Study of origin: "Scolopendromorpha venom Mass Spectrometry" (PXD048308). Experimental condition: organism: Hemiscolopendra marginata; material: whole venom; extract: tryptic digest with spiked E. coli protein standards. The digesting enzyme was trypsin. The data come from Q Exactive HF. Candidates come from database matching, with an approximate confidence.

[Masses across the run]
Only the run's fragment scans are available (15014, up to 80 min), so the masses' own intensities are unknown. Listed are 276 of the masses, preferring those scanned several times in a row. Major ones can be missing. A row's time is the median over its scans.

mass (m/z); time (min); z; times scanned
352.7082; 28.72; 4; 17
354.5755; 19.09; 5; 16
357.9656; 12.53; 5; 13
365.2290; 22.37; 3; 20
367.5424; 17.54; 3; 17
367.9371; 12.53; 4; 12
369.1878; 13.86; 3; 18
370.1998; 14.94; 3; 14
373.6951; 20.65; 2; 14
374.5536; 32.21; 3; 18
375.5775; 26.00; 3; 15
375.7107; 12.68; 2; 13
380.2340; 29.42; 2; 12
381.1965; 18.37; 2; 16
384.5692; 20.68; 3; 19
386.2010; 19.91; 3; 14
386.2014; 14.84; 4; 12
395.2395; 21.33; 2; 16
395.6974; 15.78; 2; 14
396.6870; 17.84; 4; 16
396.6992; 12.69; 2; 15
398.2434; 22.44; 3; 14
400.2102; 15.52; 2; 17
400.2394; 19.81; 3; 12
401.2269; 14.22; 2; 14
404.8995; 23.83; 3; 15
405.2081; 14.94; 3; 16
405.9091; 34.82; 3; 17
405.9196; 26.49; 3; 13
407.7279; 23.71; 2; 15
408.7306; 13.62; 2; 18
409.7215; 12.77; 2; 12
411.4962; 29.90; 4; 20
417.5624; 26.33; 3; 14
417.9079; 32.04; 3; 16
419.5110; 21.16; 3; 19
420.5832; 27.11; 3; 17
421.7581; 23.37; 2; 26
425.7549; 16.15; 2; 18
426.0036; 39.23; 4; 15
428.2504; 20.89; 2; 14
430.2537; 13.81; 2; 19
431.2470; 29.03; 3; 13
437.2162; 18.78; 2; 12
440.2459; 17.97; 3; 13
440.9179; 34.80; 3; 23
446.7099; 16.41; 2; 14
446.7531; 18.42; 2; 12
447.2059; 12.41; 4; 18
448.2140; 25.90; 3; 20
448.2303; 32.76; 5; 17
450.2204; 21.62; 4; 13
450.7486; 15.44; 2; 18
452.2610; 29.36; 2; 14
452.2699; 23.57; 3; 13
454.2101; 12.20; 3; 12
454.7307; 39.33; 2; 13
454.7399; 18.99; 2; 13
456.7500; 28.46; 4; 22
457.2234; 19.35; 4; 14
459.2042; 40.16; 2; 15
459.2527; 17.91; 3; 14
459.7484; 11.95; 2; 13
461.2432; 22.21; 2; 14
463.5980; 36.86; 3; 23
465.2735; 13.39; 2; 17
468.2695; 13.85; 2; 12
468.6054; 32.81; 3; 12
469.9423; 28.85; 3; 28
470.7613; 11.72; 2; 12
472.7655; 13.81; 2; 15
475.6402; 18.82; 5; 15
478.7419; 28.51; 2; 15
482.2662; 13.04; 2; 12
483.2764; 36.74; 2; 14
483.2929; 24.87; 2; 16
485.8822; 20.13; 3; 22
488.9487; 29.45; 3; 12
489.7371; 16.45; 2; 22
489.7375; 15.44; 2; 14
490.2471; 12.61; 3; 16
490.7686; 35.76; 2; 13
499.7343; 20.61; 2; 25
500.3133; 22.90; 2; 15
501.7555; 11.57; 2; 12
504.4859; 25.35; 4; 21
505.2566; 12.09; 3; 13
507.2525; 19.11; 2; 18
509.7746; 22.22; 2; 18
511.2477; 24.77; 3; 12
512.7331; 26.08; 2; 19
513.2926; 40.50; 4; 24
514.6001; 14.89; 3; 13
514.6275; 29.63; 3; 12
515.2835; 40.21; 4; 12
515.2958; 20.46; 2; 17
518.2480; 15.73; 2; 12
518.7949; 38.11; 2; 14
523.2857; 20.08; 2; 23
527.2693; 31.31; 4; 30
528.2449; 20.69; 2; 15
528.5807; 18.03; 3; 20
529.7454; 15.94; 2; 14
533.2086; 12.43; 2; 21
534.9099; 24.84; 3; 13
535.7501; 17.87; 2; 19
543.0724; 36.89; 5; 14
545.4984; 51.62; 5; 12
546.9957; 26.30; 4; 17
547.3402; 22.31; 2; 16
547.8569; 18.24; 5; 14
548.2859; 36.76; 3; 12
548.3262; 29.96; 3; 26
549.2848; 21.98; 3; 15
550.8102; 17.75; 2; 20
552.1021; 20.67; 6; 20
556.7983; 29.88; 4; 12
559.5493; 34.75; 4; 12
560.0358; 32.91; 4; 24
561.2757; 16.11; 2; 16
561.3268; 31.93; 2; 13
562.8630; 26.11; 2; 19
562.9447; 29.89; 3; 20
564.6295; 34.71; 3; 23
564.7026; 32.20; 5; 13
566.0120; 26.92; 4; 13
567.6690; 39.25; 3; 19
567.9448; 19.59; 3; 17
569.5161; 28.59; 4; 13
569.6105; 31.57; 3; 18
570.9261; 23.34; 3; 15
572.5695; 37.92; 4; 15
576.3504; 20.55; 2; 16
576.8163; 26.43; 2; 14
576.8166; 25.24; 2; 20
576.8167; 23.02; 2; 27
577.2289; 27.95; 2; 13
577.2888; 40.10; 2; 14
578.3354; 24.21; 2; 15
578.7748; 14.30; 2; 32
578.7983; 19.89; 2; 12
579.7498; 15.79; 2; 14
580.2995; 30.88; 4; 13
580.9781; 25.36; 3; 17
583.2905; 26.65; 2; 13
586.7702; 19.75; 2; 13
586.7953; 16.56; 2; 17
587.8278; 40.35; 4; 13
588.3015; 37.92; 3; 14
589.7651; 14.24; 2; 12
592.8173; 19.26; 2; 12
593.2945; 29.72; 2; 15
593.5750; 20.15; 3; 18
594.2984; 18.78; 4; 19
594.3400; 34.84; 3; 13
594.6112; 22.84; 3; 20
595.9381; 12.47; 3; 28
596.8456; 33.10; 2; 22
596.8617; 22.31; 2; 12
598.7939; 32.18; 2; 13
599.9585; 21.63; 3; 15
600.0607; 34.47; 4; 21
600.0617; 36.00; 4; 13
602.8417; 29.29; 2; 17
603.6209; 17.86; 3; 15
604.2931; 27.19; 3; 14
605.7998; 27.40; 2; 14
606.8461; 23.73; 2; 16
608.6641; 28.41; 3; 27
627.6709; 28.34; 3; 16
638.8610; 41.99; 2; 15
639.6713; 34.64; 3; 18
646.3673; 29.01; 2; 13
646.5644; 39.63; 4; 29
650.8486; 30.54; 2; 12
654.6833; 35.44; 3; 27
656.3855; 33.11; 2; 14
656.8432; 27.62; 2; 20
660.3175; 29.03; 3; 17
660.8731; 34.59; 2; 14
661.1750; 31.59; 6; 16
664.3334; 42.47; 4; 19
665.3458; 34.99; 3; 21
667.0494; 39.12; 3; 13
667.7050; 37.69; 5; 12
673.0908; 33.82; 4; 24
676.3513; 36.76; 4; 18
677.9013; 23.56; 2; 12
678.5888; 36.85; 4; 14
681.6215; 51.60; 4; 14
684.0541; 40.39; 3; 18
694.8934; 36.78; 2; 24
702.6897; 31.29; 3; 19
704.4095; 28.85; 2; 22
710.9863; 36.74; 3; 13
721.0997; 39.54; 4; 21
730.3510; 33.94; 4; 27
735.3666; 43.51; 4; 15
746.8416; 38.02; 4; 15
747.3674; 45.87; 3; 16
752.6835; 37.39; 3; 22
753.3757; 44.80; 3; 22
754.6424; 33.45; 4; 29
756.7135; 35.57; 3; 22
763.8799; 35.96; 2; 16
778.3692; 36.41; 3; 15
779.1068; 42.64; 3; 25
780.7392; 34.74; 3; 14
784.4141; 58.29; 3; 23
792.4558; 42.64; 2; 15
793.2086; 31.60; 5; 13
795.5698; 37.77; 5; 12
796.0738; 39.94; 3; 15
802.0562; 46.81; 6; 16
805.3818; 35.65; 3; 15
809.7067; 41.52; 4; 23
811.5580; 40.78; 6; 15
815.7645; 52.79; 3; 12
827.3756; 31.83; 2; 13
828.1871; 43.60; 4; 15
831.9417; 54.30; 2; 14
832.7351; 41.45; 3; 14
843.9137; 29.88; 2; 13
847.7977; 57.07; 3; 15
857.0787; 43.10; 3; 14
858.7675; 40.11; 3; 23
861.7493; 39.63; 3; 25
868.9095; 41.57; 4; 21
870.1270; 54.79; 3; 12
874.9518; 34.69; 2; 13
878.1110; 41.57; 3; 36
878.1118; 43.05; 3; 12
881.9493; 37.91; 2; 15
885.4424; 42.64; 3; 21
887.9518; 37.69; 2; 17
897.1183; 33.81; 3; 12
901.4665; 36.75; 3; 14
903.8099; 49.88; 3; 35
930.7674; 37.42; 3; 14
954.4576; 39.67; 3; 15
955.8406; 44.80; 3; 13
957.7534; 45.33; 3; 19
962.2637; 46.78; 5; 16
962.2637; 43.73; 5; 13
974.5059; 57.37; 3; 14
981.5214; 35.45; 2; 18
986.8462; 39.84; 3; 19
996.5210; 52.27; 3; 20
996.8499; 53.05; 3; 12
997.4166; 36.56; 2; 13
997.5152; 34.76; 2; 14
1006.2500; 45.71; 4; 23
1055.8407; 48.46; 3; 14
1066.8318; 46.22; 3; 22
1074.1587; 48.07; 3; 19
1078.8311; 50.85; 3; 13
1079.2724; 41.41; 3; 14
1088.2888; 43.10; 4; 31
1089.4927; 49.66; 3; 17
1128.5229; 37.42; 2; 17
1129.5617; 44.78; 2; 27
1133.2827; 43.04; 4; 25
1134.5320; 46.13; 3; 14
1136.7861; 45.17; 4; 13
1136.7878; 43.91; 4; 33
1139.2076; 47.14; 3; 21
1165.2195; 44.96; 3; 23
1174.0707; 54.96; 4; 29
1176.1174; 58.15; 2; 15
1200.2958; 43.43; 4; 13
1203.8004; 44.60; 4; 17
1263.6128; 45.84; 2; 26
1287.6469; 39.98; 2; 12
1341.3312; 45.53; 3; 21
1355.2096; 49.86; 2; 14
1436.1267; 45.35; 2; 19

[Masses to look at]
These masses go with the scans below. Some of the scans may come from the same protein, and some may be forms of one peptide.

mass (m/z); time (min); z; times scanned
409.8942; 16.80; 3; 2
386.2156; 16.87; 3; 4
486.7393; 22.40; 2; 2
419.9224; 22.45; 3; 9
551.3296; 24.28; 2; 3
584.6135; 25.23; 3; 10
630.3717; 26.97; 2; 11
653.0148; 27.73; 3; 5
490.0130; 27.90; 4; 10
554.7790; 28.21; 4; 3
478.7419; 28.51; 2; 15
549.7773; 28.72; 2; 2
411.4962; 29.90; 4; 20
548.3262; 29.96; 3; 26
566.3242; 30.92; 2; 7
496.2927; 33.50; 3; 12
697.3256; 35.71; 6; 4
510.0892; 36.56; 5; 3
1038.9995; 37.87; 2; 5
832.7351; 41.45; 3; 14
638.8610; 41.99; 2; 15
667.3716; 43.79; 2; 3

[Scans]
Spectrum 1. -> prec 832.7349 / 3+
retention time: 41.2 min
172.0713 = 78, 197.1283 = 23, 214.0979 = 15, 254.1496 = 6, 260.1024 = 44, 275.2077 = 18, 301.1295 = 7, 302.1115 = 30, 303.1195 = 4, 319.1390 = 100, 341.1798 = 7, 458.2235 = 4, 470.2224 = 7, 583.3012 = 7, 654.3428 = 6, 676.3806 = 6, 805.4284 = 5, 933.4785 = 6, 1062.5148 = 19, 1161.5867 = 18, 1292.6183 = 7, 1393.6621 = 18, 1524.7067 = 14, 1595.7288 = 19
Marked peaks:
| m/z | ion |
|---|---|
| 275.2077 | y2 |
| 676.3806 | y5 |
| 805.4284 | y6 |
| 933.4785 | y7 |
| 1062.5148 | y8 |
| 1161.5867 | y9 |
| 1292.6183 | y10 |
| 1393.6621 | y11 |
| 1524.7067 | y12 |
| 1595.7288 | y13 |
| 172.0713 | b2 |
| 319.1390 | b3 |
| 301.1295 | b3-H2O |
| 302.1115 | b3-NH3 |
| 197.1283 | int PV |
| 254.1496 | int PVG |
| 341.1798 | int PVGS |
| 470.2224 | int PVGSE |
Suggested sequence: NGFPVGSELAMTMVEQEC[Carbamidomethyl]QIKK (99%)
Source protein: Scol-GGT (A0A646QER6, Hemiscolopendra marginata)

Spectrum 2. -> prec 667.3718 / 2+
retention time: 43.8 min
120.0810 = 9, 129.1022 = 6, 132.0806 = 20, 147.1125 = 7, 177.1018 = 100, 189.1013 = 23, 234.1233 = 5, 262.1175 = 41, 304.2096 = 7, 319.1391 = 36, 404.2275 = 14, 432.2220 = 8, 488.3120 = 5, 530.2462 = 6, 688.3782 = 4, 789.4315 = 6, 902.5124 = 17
Marked peaks:
| m/z | ion |
|---|---|
| 147.1125 | y1 |
| 488.3120 | y4 |
| 688.3782 | y6 |
| 789.4315 | y7 |
| 902.5124 | y8 |
| 262.1175 | b2 |
| 319.1391 | b3 |
| 432.2220 | b4 |
| 129.1022 | y1-H2O |
| 177.1018 | a1 |
| 234.1233 | a2 |
| 404.2275 | a4 |
| 120.0810 | imm F |
Suggested sequence: [Carbamidomethyl]-FGGILTAEDLIK (75%); other (25%)
Source protein: a variant or close relative of Scol-GGT (A0A646QER6, Hemiscolopendra marginata), if the peptide is right

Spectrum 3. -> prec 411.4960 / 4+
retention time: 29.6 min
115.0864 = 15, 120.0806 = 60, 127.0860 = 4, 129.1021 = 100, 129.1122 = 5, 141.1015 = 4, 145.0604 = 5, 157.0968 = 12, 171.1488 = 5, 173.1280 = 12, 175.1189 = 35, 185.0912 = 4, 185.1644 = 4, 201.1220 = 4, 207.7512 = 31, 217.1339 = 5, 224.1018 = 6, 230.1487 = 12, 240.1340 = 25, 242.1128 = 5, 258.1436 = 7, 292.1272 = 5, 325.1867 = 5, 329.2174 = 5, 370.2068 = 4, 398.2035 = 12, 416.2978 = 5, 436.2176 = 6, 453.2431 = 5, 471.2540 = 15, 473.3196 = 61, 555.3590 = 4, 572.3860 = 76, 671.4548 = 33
Marked peaks:
| m/z | ion |
|---|---|
| 175.1189 | y1 |
| 416.2978 | y3 |
| 473.3196 | y4 |
| 572.3860 | y5 |
| 671.4548 | y6 |
| 230.1487 | b2 |
| 471.2540 | b5 |
| 555.3590 | y5-NH3 |
| 453.2431 | b5-H2O |
| 129.1021 | int VG-CO |
| 145.0604 | int SG |
| 157.0968 | int VG |
| 173.1280 | int SL-CO |
| 185.0912 | int PS |
| 201.1220 | int SL |
| 224.1018 | int PSG-H2O |
| 240.1340 | int GSL-H2O |
| 242.1128 | int PSG |
| 258.1436 | int GSL |
| 292.1272 | int FGS |
| 370.2068 | int KPSG |
| 120.0806 | imm F |
| 129.1122 | imm R |
Suggested sequence: TKPSGPFGSLVVGIKR (90%)
Source protein: a variant or close relative of Scol-GGT (A0A646QER6, Hemiscolopendra marginata)

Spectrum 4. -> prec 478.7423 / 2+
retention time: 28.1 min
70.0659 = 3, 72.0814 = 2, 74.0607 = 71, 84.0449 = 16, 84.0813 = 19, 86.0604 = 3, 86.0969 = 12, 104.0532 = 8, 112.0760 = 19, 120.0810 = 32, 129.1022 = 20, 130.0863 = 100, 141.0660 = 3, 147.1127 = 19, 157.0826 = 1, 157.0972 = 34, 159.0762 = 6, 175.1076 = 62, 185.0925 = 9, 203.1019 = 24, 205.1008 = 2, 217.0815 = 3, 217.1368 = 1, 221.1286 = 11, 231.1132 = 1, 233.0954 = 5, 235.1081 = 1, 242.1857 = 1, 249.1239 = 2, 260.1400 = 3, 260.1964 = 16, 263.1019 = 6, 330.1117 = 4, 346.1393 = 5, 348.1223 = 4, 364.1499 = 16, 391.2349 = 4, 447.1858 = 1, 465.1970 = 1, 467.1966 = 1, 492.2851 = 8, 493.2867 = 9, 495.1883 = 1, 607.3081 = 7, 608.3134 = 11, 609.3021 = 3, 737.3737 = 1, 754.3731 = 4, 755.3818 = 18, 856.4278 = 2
Marked peaks:
| m/z | ion |
|---|---|
| 147.1127 | y1 |
| 260.1964 | y2 |
| 391.2349 | y3 |
| 492.2851 | y4 |
| 607.3081 | y5 |
| 754.3731 | y6 |
| 203.1019 | b2 |
| 465.1970 | b4 |
| 129.1022 | y1-H2O |
| 130.0863 | y1-NH3 |
| 242.1857 | y2-H2O |
| 185.0925 | b2-H2O |
| 447.1858 | b4-H2O |
| 74.0607 | a1 |
| 175.1076 | a2 |
| 205.1008 | int TM-CO |
| 217.0815 | int DT |
| 221.1286 | int TF-CO |
| 231.1132 | int TF-H2O |
| 233.0954 | int TM |
| 235.1081 | int FD-CO |
| 249.1239 | int TF |
| 263.1019 | int FD |
| 330.1117 | int DTM-H2O |
| 346.1393 | int TFD-H2O |
| 348.1223 | int DTM |
| 364.1499 | int TFD |
| 495.1883 | int FDTM |
| 84.0813 | imm K-NH3 |
| 86.0969 | imm L/I |
| 104.0532 | imm M |
| 120.0810 | imm F |
Suggested sequence: TTFDTMLK (99%)
Source protein: Venom Protein (A0A646QC78, Hemiscolopendra marginata)

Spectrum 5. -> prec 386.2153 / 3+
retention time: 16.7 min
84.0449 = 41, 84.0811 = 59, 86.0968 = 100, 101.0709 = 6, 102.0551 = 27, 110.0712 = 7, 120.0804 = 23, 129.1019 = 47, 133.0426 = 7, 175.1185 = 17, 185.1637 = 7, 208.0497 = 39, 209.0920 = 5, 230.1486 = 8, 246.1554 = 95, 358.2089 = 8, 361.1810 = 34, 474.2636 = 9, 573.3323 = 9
Marked peaks:
| m/z | ion |
|---|---|
| 175.1185 | y1 |
| 246.1554 | y2 |
| 361.1810 | y3 |
| 474.2636 | y4 |
| 573.3323 | y5 |
| 230.1486 | b2 |
| 358.2089 | b3 |
| 84.0449 | imm E-H2O |
| 84.0811 | imm K-NH3 |
| 86.0968 | imm L/I |
| 101.0709 | imm Q |
| 102.0551 | imm E |
Suggested sequence: TKQPEVIDAR (99%)
Source protein: Scol-GGT (A0A646QER6, Hemiscolopendra marginata)

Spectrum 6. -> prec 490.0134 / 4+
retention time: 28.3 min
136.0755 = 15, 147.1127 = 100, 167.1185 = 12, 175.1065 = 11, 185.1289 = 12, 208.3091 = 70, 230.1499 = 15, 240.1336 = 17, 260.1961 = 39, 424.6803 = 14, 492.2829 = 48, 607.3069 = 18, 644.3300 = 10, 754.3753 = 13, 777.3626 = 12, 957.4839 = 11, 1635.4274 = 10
Relative to scan 4, this peptide measures about 1000.55 Da heavier. Recurring here: that scan's y1, y2, y4, y5 and y6.
Marked peaks:
| m/z | ion |
|---|---|
| 147.1127 | y1 |
| 260.1961 | y2 |
| 492.2829 | y4 |
| 607.3069 | y5 |
| 754.3753 | y6 |
| 230.1499 | b2 |
| 185.1289 | int AI |
Suggested sequence: TKEKSDAIKTTFDTMLK (90%)
Source protein: Venom Protein (A0A646QC78, Hemiscolopendra marginata)

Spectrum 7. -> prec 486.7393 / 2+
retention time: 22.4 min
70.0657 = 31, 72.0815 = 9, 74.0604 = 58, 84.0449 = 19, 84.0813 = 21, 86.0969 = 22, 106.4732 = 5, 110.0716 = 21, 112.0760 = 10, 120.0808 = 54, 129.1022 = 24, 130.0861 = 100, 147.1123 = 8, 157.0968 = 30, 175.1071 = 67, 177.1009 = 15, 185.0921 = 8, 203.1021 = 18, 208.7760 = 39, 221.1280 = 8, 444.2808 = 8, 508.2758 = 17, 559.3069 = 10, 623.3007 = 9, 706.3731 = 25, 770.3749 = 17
Relative to scan 4, the neutral mass is about 15.99 Da heavier. Shared peaks include that scan's b2 and y1. Moved by the same mass: that scan's y4 to 508.2758, y5 to 623.3007, y6 to 770.3749.
Marked peaks:
| m/z | ion |
|---|---|
| 147.1123 | y1 |
| 508.2758 | y4 |
| 623.3007 | y5 |
| 770.3749 | y6 |
| 203.1021 | b2 |
| 129.1022 | y1-H2O |
| 130.0861 | y1-NH3 |
| 444.2808 | y4-CH4SO |
| 559.3069 | y5-CH4SO |
| 706.3731 | y6-CH4SO |
| 185.0921 | b2-H2O |
| 74.0604 | a1 |
| 175.1071 | a2 |
| 84.0813 | imm K-NH3 |
| 86.0969 | imm L/I |
| 120.0808 | imm F |
Suggested sequence: TTFDTM[Oxidation]LK (99%)
Source protein: Venom Protein (A0A646QC78, Hemiscolopendra marginata)

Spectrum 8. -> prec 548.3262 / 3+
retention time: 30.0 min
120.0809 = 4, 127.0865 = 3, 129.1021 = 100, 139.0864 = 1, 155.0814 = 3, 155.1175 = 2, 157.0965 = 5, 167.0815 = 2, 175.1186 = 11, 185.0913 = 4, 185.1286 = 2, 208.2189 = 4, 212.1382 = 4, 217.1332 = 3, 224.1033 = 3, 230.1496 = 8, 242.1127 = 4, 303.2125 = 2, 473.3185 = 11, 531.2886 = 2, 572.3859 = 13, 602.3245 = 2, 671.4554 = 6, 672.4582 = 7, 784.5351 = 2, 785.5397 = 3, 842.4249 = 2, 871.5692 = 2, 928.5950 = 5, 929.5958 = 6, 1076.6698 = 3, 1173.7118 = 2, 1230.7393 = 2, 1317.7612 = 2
Same neutral mass as scan 3, at another charge and at about the same time. Shared peaks include that scan's b2, y1, y4, y5 and y6.
Marked peaks:
| m/z | ion |
|---|---|
| 175.1186 | y1 |
| 303.2125 | y2 |
| 473.3185 | y4 |
| 572.3859 | y5 |
| 671.4554 | y6 |
| 784.5351 | y7 |
| 871.5692 | y8 |
| 928.5950 | y9 |
| 230.1496 | b2 |
| 212.1382 | b2-H2O |
| 224.1033 | int PSG-H2O |
| 242.1127 | int PSG |
| 120.0809 | imm F |
| 929.5958 | y9 isotope |
Suggested sequence: TKPSGPFGSLVVGIKR (98%)
Source protein: a variant or close relative of Scol-GGT (A0A646QER6, Hemiscolopendra marginata)

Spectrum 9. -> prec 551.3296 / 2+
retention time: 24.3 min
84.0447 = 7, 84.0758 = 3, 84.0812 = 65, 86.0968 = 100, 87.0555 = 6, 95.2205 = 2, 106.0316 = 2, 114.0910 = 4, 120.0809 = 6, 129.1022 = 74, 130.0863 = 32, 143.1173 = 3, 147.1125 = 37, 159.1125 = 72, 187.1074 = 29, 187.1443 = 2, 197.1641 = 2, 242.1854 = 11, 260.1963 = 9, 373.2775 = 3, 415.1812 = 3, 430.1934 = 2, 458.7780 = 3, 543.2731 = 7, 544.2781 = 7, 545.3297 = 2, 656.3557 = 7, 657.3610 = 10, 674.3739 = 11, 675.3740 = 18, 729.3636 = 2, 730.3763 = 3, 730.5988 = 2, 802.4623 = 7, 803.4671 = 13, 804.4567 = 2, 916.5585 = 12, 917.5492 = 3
Marked peaks:
| m/z | ion |
|---|---|
| 147.1125 | y1 |
| 260.1963 | y2 |
| 373.2775 | y3 |
| 545.3297 | y5 |
| 674.3739 | y6 |
| 802.4623 | y7 |
| 187.1074 | b2 |
| 729.3636 | b7 |
| 129.1022 | y1-H2O |
| 130.0863 | y1-NH3 |
| 242.1854 | y2-H2O |
| 656.3557 | y6-H2O |
| 159.1125 | a2 |
| 415.1812 | int EGDI |
| 430.1934 | int KEGD |
| 84.0447 | imm E-H2O |
| 84.0812 | imm K-NH3 |
| 86.0968 | imm L/I |
Suggested sequence: SVLKEGDILK (99%)
Source protein: Scol-GGT (A0A646QER6, Hemiscolopendra marginata)

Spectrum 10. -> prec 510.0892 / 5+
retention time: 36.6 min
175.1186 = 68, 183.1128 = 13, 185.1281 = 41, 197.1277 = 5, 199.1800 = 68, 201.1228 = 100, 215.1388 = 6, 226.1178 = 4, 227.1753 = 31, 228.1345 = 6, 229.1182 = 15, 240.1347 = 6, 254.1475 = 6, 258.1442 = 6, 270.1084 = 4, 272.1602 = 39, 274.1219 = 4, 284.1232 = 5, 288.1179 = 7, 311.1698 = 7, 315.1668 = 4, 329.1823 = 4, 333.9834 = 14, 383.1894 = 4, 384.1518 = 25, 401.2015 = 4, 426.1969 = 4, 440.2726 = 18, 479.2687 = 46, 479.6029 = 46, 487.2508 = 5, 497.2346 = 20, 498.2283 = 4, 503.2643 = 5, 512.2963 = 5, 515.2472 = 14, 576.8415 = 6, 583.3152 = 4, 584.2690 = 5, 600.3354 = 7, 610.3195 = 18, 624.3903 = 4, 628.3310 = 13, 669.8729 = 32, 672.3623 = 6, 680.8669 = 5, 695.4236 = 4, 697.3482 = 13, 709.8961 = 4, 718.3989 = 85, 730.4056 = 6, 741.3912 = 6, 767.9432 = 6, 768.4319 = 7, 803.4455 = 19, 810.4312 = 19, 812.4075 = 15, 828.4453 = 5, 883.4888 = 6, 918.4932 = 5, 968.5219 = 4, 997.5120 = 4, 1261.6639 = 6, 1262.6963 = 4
Marked peaks:
| m/z | ion |
|---|---|
| 175.1186 | y1 |
| 440.2726 | y3 |
| 624.3903 | y5 |
| 695.4236 | y6 |
| 883.4888 | y8 |
| 576.8415 | y10²⁺ |
| 669.8729 | y12²⁺ |
| 718.3989 | y13²⁺ |
| 479.2687 | y13³⁺ |
| 512.2963 | y14³⁺ |
| 803.4455 | y15²⁺ |
| 227.1753 | b2 |
| 628.3310 | b7 |
| 828.4453 | b9 |
| 610.3195 | b7-H2O |
| 810.4312 | b9-H2O |
| 199.1800 | a2 |
| 600.3354 | a7 |
| 183.1128 | int LS-H2O |
| 185.1281 | int IA |
| 197.1277 | int VP |
| 201.1228 | int LS |
| 228.1345 | int GGL |
| 240.1347 | int GLS-H2O |
| 254.1475 | int VPG |
| 258.1442 | int GLS |
| 270.1084 | int SAE-H2O |
| 272.1602 | int LSA |
| 284.1232 | int PGE |
| 288.1179 | int SAE |
| 315.1668 | int GGLS |
| 383.1894 | int VPGE |
| 401.2015 | int LSAE |
| 479.6029 | y13³⁺ isotope |
Suggested sequence: ILSAEGGLSIAVPGELRGMALAHKR (99%)
Source protein: Scol-GGT (A0A646QER6, Hemiscolopendra marginata)

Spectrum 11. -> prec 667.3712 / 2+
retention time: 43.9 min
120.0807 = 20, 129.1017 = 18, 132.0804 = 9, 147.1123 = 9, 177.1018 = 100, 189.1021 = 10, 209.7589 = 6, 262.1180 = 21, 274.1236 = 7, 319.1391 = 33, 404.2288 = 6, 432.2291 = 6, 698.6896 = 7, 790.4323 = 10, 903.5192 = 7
Marked peaks:
| m/z | ion |
|---|---|
| 147.1123 | y1 |
| 262.1180 | b2 |
| 319.1391 | b3 |
| 432.2291 | b4 |
| 129.1017 | y1-H2O |
| 177.1018 | a1 |
| 404.2288 | a4 |
| 120.0807 | imm F |
Suggested sequence: [Carbamidomethyl]-FGGILTAEDLIK (40%); other (60%)
Source protein: a variant or close relative of Scol-GGT (A0A646QER6, Hemiscolopendra marginata), if the peptide is right

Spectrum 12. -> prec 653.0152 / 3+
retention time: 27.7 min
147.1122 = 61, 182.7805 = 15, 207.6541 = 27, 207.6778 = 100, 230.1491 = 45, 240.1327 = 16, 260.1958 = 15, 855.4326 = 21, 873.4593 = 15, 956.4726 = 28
Same neutral mass as scan 6, in a different charge state. The peaks in common include that scan's b2, y1 and y2.
Marked peaks:
| m/z | ion |
|---|---|
| 147.1122 | y1 |
| 260.1958 | y2 |
| 855.4326 | y7 |
| 956.4726 | y8 |
| 230.1491 | b2 |
| 873.4593 | b8 |
Suggested sequence: TKEKSDAIKTTFDTMLK (90%)
Source protein: Venom Protein (A0A646QC78, Hemiscolopendra marginata)

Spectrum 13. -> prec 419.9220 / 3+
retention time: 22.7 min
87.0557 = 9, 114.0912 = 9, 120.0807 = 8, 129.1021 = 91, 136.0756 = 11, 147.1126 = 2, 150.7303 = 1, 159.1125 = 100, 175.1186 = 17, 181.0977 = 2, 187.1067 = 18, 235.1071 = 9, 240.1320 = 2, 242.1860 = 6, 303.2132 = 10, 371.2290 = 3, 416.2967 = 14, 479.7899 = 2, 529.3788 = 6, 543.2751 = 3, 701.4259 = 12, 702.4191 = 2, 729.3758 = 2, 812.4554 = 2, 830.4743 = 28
Against scan 9, this peptide measures about 156.10 Da heavier. The peaks in common include scan 9's b2 and b7. Shifted by that mass: that scan's y1 to 303.2132 (y2 here), y2 to 416.2967 (y3 here), y3 to 529.3788 (y4 here), y5 to 701.4259 (y6 here), y6 to 830.4743 (y7 here).
Marked peaks:
| m/z | ion |
|---|---|
| 175.1186 | y1 |
| 303.2132 | y2 |
| 416.2967 | y3 |
| 529.3788 | y4 |
| 701.4259 | y6 |
| 830.4743 | y7 |
| 479.7899 | y8²⁺ |
| 187.1067 | b2 |
| 729.3758 | b7 |
| 812.4554 | y7-H2O |
| 159.1125 | a2 |
| 242.1860 | int LK |
| 371.2290 | int LKE |
Suggested sequence: SVLKEGDILKR (99%)
Source protein: Scol-GGT (A0A646QER6, Hemiscolopendra marginata)

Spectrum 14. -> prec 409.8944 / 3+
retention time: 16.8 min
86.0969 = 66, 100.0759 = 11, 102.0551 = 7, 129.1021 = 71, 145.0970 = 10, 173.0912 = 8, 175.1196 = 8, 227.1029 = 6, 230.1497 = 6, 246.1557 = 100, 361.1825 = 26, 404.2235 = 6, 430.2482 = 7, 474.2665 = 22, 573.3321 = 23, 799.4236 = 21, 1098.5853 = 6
Compared with scan 5, this peptide measures about 71.04 Da heavier. Recurring here: scan 5's y1, y2, y3, y4 and y5.
Marked peaks:
| m/z | ion |
|---|---|
| 175.1196 | y1 |
| 246.1557 | y2 |
| 361.1825 | y3 |
| 474.2665 | y4 |
| 573.3321 | y5 |
| 799.4236 | y7 |
| 173.0912 | b2 |
| 145.0970 | a2 |
| 404.2235 | precursor-NH3³⁺ |
| 227.1029 | int PE |
| 230.1497 | int TK |
| 86.0969 | imm L/I |
| 102.0551 | imm E |
Suggested sequence: ATKQPEVIDAR (99%)
Source protein: a variant or close relative of Scol-GGT (A0A646QER6, Hemiscolopendra marginata)

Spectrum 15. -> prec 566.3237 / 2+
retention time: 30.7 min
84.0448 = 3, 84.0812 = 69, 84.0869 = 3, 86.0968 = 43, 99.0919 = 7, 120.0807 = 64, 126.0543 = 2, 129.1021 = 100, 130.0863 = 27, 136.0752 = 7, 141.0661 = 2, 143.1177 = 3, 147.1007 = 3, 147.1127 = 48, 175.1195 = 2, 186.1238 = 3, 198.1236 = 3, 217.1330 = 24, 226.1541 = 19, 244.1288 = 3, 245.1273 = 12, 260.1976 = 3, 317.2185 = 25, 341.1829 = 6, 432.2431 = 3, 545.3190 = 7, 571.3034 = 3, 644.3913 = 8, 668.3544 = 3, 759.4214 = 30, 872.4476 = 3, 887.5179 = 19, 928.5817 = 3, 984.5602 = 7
Marked peaks:
| m/z | ion |
|---|---|
| 147.1127 | y1 |
| 260.1976 | y2 |
| 317.2185 | y3 |
| 432.2431 | y4 |
| 545.3190 | y5 |
| 644.3913 | y6 |
| 759.4214 | y7 |
| 887.5179 | y8 |
| 984.5602 | y9 |
| 245.1273 | b2 |
| 872.4476 | b8 |
| 129.1021 | y1-H2O |
| 130.0863 | y1-NH3 |
| 217.1330 | a2 |
| 226.1541 | int PK |
| 244.1288 | int KD |
| 341.1829 | int PKD |
| 668.3544 | int PKDVLD |
| 84.0812 | imm K-NH3 |
| 86.0968 | imm L/I |
| 120.0807 | imm F |
Suggested sequence: FPKDVLDGLK (99%)
Source protein: a variant or close relative of Scol-GGT (A0A646QER6, Hemiscolopendra marginata)

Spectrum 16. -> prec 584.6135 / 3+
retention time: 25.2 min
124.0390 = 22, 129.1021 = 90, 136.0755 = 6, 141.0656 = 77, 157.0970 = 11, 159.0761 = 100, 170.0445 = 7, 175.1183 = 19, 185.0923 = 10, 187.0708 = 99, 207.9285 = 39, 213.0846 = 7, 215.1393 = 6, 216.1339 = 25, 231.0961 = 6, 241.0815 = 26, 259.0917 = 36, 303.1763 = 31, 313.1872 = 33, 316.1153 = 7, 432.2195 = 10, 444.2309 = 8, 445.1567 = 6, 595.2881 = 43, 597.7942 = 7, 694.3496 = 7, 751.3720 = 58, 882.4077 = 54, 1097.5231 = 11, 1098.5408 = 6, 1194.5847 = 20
Marked peaks:
| m/z | ion |
|---|---|
| 175.1183 | y1 |
| 303.1763 | y2 |
| 432.2195 | y3 |
| 595.2881 | y4 |
| 694.3496 | y5 |
| 751.3720 | y6 |
| 882.4077 | y7 |
| 1097.5231 | y9 |
| 1194.5847 | y10 |
| 597.7942 | y10²⁺ |
| 187.0708 | b2 |
| 316.1153 | b3 |
| 445.1567 | b4 |
| 159.0761 | a2 |
| 129.1021 | int GV-CO |
| 157.0970 | int GV |
| 185.0923 | int PS |
| 216.1339 | int SK |
| 231.0961 | int EE-CO |
| 241.0815 | int EE-H2O |
| 259.0917 | int EE |
| 313.1872 | int PSK |
| 136.0755 | imm Y |
Suggested sequence: GEEELPSKMGVYEQR (99%)
Source protein: Scol-GGT (A0A646QER6, Hemiscolopendra marginata)

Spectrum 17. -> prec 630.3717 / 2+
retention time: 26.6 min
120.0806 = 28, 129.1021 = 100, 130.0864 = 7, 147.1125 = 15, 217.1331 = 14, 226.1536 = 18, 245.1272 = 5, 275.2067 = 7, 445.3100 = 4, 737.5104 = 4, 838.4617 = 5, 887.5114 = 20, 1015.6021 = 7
Against scan 15, the neutral mass is about 128.10 Da heavier. The peaks in common include that scan's b2 and y1. Shifted by that mass: that scan's y3 to 445.3100 (y4 here), y7 to 887.5114 (y8 here), y8 to 1015.6021 (y9 here).
Marked peaks:
| m/z | ion |
|---|---|
| 147.1125 | y1 |
| 275.2067 | y2 |
| 445.3100 | y4 |
| 887.5114 | y8 |
| 1015.6021 | y9 |
| 245.1272 | b2 |
| 129.1021 | y1-H2O |
| 130.0864 | y1-NH3 |
| 217.1331 | a2 |
| 226.1536 | int PK |
| 120.0806 | imm F |
Suggested sequence: FPKDVLDGLKK (99%)
Source protein: a variant or close relative of Scol-GGT (A0A646QER6, Hemiscolopendra marginata)

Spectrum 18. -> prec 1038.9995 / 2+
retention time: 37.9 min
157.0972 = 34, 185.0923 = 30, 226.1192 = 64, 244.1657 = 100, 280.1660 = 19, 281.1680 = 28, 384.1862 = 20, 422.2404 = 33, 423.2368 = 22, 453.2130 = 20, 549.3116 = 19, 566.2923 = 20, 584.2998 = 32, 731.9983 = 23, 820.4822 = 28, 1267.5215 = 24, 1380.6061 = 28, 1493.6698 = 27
Marked peaks:
| m/z | ion |
|---|---|
| 244.1657 | y2 |
| 549.3116 | y5 |
| 1267.5215 | y11 |
| 1380.6061 | y12 |
| 1493.6698 | y13 |
| 185.0923 | b2 |
| 584.2998 | b6 |
| 453.2130 | b5-H2O |
| 566.2923 | b6-H2O |
| 157.0972 | a2 |
| 226.1192 | int PQ |
| 384.1862 | int PQTG |
Suggested sequence: SPQTGIILNNEMDDFSAPK (90%)
Source protein: a variant or close relative of Scol-GGT (A0A646QER6, Hemiscolopendra marginata)

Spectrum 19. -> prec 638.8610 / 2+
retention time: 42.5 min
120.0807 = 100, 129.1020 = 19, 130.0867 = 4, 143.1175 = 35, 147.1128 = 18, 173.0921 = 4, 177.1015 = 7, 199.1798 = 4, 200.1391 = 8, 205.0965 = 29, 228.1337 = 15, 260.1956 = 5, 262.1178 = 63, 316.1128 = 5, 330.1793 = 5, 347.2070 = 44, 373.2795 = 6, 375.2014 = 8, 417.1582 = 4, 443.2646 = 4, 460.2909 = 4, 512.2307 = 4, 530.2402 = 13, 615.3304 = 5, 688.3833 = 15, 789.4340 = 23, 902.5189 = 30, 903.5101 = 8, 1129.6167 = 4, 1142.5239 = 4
Marked peaks:
| m/z | ion |
|---|---|
| 147.1128 | y1 |
| 260.1956 | y2 |
| 373.2795 | y3 |
| 688.3833 | y6 |
| 789.4340 | y7 |
| 902.5189 | y8 |
| 205.0965 | b2 |
| 262.1178 | b3 |
| 375.2014 | b4 |
| 129.1020 | y1-H2O |
| 130.0867 | y1-NH3 |
| 177.1015 | a2 |
| 347.2070 | a4 |
| 173.0921 | int TA |
| 228.1337 | int GGI |
| 316.1128 | int AED |
| 417.1582 | int TAED |
| 120.0807 | imm F |
Suggested sequence: FGGILTAEDLIK (99%)
Source protein: a variant or close relative of Scol-GGT (A0A646QER6, Hemiscolopendra marginata)

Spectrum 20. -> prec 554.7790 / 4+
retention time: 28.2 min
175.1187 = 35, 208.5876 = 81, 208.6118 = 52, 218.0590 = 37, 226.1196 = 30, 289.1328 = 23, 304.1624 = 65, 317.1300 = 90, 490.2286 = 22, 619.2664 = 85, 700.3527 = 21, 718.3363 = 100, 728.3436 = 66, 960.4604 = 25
Marked peaks:
| m/z | ion |
|---|---|
| 175.1187 | y1 |
| 304.1624 | y2 |
| 490.2286 | y4 |
| 619.2664 | y5 |
| 718.3363 | y6 |
| 960.4604 | y8 |
| 728.3436 | b6 |
| 700.3527 | a6 |
| 218.0590 | int C[Carbamidomethyl]G |
| 317.1300 | int VC[Carbamidomethyl]G |
Suggested sequence: IC[Carbamidomethyl]RPNSVC[Carbamidomethyl]GVLNKVEGEER (90%)
Source protein: SLPTX11 (A0A646QCM5, Hemiscolopendra marginata)

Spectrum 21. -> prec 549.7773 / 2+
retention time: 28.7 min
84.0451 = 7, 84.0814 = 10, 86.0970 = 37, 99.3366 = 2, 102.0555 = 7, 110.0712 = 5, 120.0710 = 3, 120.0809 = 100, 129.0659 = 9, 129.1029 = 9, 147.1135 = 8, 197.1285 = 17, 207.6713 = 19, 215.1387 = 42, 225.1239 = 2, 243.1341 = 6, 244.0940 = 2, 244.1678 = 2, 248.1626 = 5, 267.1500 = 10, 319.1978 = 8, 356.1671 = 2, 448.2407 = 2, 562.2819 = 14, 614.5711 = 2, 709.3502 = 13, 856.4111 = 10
Marked peaks:
| m/z | ion |
|---|---|
| 147.1135 | y1 |
| 248.1626 | y2 |
| 319.1978 | y3 |
| 448.2407 | y4 |
| 562.2819 | y5 |
| 709.3502 | y6 |
| 856.4111 | y7 |
| 243.1341 | b2 |
| 129.1029 | y1-H2O |
| 225.1239 | b2-H2O |
| 102.0555 | a1 |
| 215.1387 | a2 |
| 244.0940 | int NE |
| 84.0451 | imm E-H2O |
| 84.0814 | imm K-NH3 |
| 86.0970 | imm L/I |
| 120.0809 | imm F |
Suggested sequence: EIFFNEATK (99%)
Source protein: a variant or close relative of Scol-GGT (A0A646QER6, Hemiscolopendra marginata)

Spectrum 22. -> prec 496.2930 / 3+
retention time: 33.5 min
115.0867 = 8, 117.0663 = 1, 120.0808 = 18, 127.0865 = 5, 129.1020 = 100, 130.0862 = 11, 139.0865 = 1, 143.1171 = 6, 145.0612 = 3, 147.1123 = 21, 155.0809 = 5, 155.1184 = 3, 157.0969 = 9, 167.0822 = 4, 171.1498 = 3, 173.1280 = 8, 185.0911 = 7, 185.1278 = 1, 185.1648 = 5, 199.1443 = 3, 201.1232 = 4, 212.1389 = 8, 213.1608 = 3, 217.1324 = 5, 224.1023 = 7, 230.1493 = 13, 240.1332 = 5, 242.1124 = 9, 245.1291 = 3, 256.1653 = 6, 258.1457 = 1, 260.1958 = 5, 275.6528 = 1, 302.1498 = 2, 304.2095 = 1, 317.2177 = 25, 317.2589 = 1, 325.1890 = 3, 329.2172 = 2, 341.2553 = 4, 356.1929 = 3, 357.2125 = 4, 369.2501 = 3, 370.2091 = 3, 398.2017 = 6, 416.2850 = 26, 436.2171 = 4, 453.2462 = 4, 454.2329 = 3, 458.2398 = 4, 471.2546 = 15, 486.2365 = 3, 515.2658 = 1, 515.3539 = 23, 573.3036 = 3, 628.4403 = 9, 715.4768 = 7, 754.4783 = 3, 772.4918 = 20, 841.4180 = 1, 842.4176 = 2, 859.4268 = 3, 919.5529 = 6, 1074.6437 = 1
Compared with scan 3, this peptide measures about 156.10 Da lighter. The peaks in common include that scan's b2 and b5. Moved by the same mass: that scan's y3 to 260.1958 (y2 here), y4 to 317.2177 (y3 here), y5 to 416.2850 (y4 here), y6 to 515.3539 (y5 here).
Marked peaks:
| m/z | ion |
|---|---|
| 147.1123 | y1 |
| 260.1958 | y2 |
| 317.2177 | y3 |
| 416.2850 | y4 |
| 515.3539 | y5 |
| 628.4403 | y6 |
| 772.4918 | y8 |
| 919.5529 | y9 |
| 230.1493 | b2 |
| 471.2546 | b5 |
| 859.4268 | b9 |
| 129.1020 | y1-H2O |
| 130.0862 | y1-NH3 |
| 754.4783 | y8-H2O |
| 212.1389 | b2-H2O |
| 453.2462 | b5-H2O |
| 454.2329 | b5-NH3 |
| 275.6528 | b6-H2O²⁺ |
| 841.4180 | b9-H2O |
| 117.0663 | int SG-CO |
| 127.0865 | int GP-CO |
| 145.0612 | int SG |
| 155.0809 | int GP |
| 157.0969 | int VG |
| 167.0822 | int PS-H2O |
| 171.1498 | int VV-CO |
| 173.1280 | int SL-CO |
| 185.0911 | int PS |
| 185.1648 | int LV-CO |
| 199.1443 | int VV |
| 201.1232 | int SL |
| 213.1608 | int LV |
| 217.1324 | int PF-CO |
| 224.1023 | int PSG-H2O |
| 240.1332 | int GSL-H2O |
| 242.1124 | int PSG |
| 245.1291 | int PF |
| 256.1653 | int VVG |
| 258.1457 | int GSL |
| 302.1498 | int GPF |
| 357.2125 | int GSLV |
| 369.2501 | int LVVG |
| 370.2091 | int KPSG |
| 486.2365 | int PSGPF |
| 120.0808 | imm F |
Suggested sequence: TKPSGPFGSLVVGIK (99%)
Source protein: a variant or close relative of Scol-GGT (A0A646QER6, Hemiscolopendra marginata)

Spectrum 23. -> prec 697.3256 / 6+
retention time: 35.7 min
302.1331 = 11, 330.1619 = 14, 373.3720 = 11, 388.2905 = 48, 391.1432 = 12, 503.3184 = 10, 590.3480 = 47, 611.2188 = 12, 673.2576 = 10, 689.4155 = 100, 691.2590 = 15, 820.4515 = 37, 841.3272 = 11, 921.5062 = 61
Marked peaks:
| m/z | ion |
|---|---|
| 388.2905 | y3 |
| 503.3184 | y4 |
| 590.3480 | y5 |
| 689.4155 | y6 |
| 820.4515 | y7 |
| 921.5062 | y8 |
| 611.2188 | b5 |
| 841.3272 | b7 |
| 391.1432 | b3-H2O |
| 302.1331 | int VSD |
Suggested sequence: C[Carbamidomethyl]TFSDMVNKGSNHFESTVTIDMKDNSPSQTMVSDIKK (60%); other (40%)
Source protein: Venom Protein (A0A646QC78, Hemiscolopendra marginata), if the peptide is right

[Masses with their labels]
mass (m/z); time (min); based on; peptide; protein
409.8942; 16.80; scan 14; ATKQPEVIDAR; a variant or close relative of Scol-GGT (A0A646QER6)
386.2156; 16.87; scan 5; TKQPEVIDAR; Scol-GGT (A0A646QER6)
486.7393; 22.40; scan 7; TTFDTM[Oxidation]LK; Venom Protein (A0A646QC78)
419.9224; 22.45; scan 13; SVLKEGDILKR; Scol-GGT (A0A646QER6)
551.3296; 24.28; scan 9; SVLKEGDILK; Scol-GGT (A0A646QER6)
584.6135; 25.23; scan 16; GEEELPSKMGVYEQR; Scol-GGT (A0A646QER6)
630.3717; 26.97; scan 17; FPKDVLDGLKK; a variant or close relative of Scol-GGT (A0A646QER6)
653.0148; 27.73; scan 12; TKEKSDAIKTTFDTMLK; Venom Protein (A0A646QC78)
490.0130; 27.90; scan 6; TKEKSDAIKTTFDTMLK; Venom Protein (A0A646QC78)
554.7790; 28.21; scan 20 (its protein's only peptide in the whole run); IC[Carbamidomethyl]RPNSVC[Carbamidomethyl]GVLNKVEGEER; SLPTX11 (A0A646QCM5) (rests on one peptide)
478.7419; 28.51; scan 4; TTFDTMLK; Venom Protein (A0A646QC78)
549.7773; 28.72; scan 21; EIFFNEATK; a variant or close relative of Scol-GGT (A0A646QER6)
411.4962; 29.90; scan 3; TKPSGPFGSLVVGIKR; a variant or close relative of Scol-GGT (A0A646QER6)
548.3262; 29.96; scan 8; TKPSGPFGSLVVGIKR; a variant or close relative of Scol-GGT (A0A646QER6)
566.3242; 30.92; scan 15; FPKDVLDGLK; a variant or close relative of Scol-GGT (A0A646QER6)
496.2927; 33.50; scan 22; TKPSGPFGSLVVGIK; a variant or close relative of Scol-GGT (A0A646QER6)
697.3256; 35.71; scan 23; C[Carbamidomethyl]TFSDMVNKGSNHFESTVTIDMKDNSPSQTMVSDIKK (uncertain); Venom Protein (A0A646QC78), if the peptide is right
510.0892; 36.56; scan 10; ILSAEGGLSIAVPGELRGMALAHKR; Scol-GGT (A0A646QER6)
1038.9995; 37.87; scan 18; SPQTGIILNNEMDDFSAPK; a variant or close relative of Scol-GGT (A0A646QER6)
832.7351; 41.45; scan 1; NGFPVGSELAMTMVEQEC[Carbamidomethyl]QIKK; Scol-GGT (A0A646QER6)
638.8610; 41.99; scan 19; FGGILTAEDLIK; a variant or close relative of Scol-GGT (A0A646QER6)
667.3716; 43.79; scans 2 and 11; [Carbamidomethyl]-FGGILTAEDLIK (uncertain); a variant or close relative of Scol-GGT (A0A646QER6), if the peptide is right

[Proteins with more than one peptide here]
- Scans 1, 3, 5, 8, 9, 10, 13, 14, 15, 16, 17, 18, 19, 21 and 22: 14 peptides of Scol-GGT (A0A646QER6, Hemiscolopendra marginata) or of its close relatives. Scans 2 and 11 may belong here too.
- Scans 4, 6, 7 and 12: 2 peptides of Venom Protein (A0A646QC78, Hemiscolopendra marginata). These scans cover residues 153-169 of its 188 residues. Scan 23 may belong here too.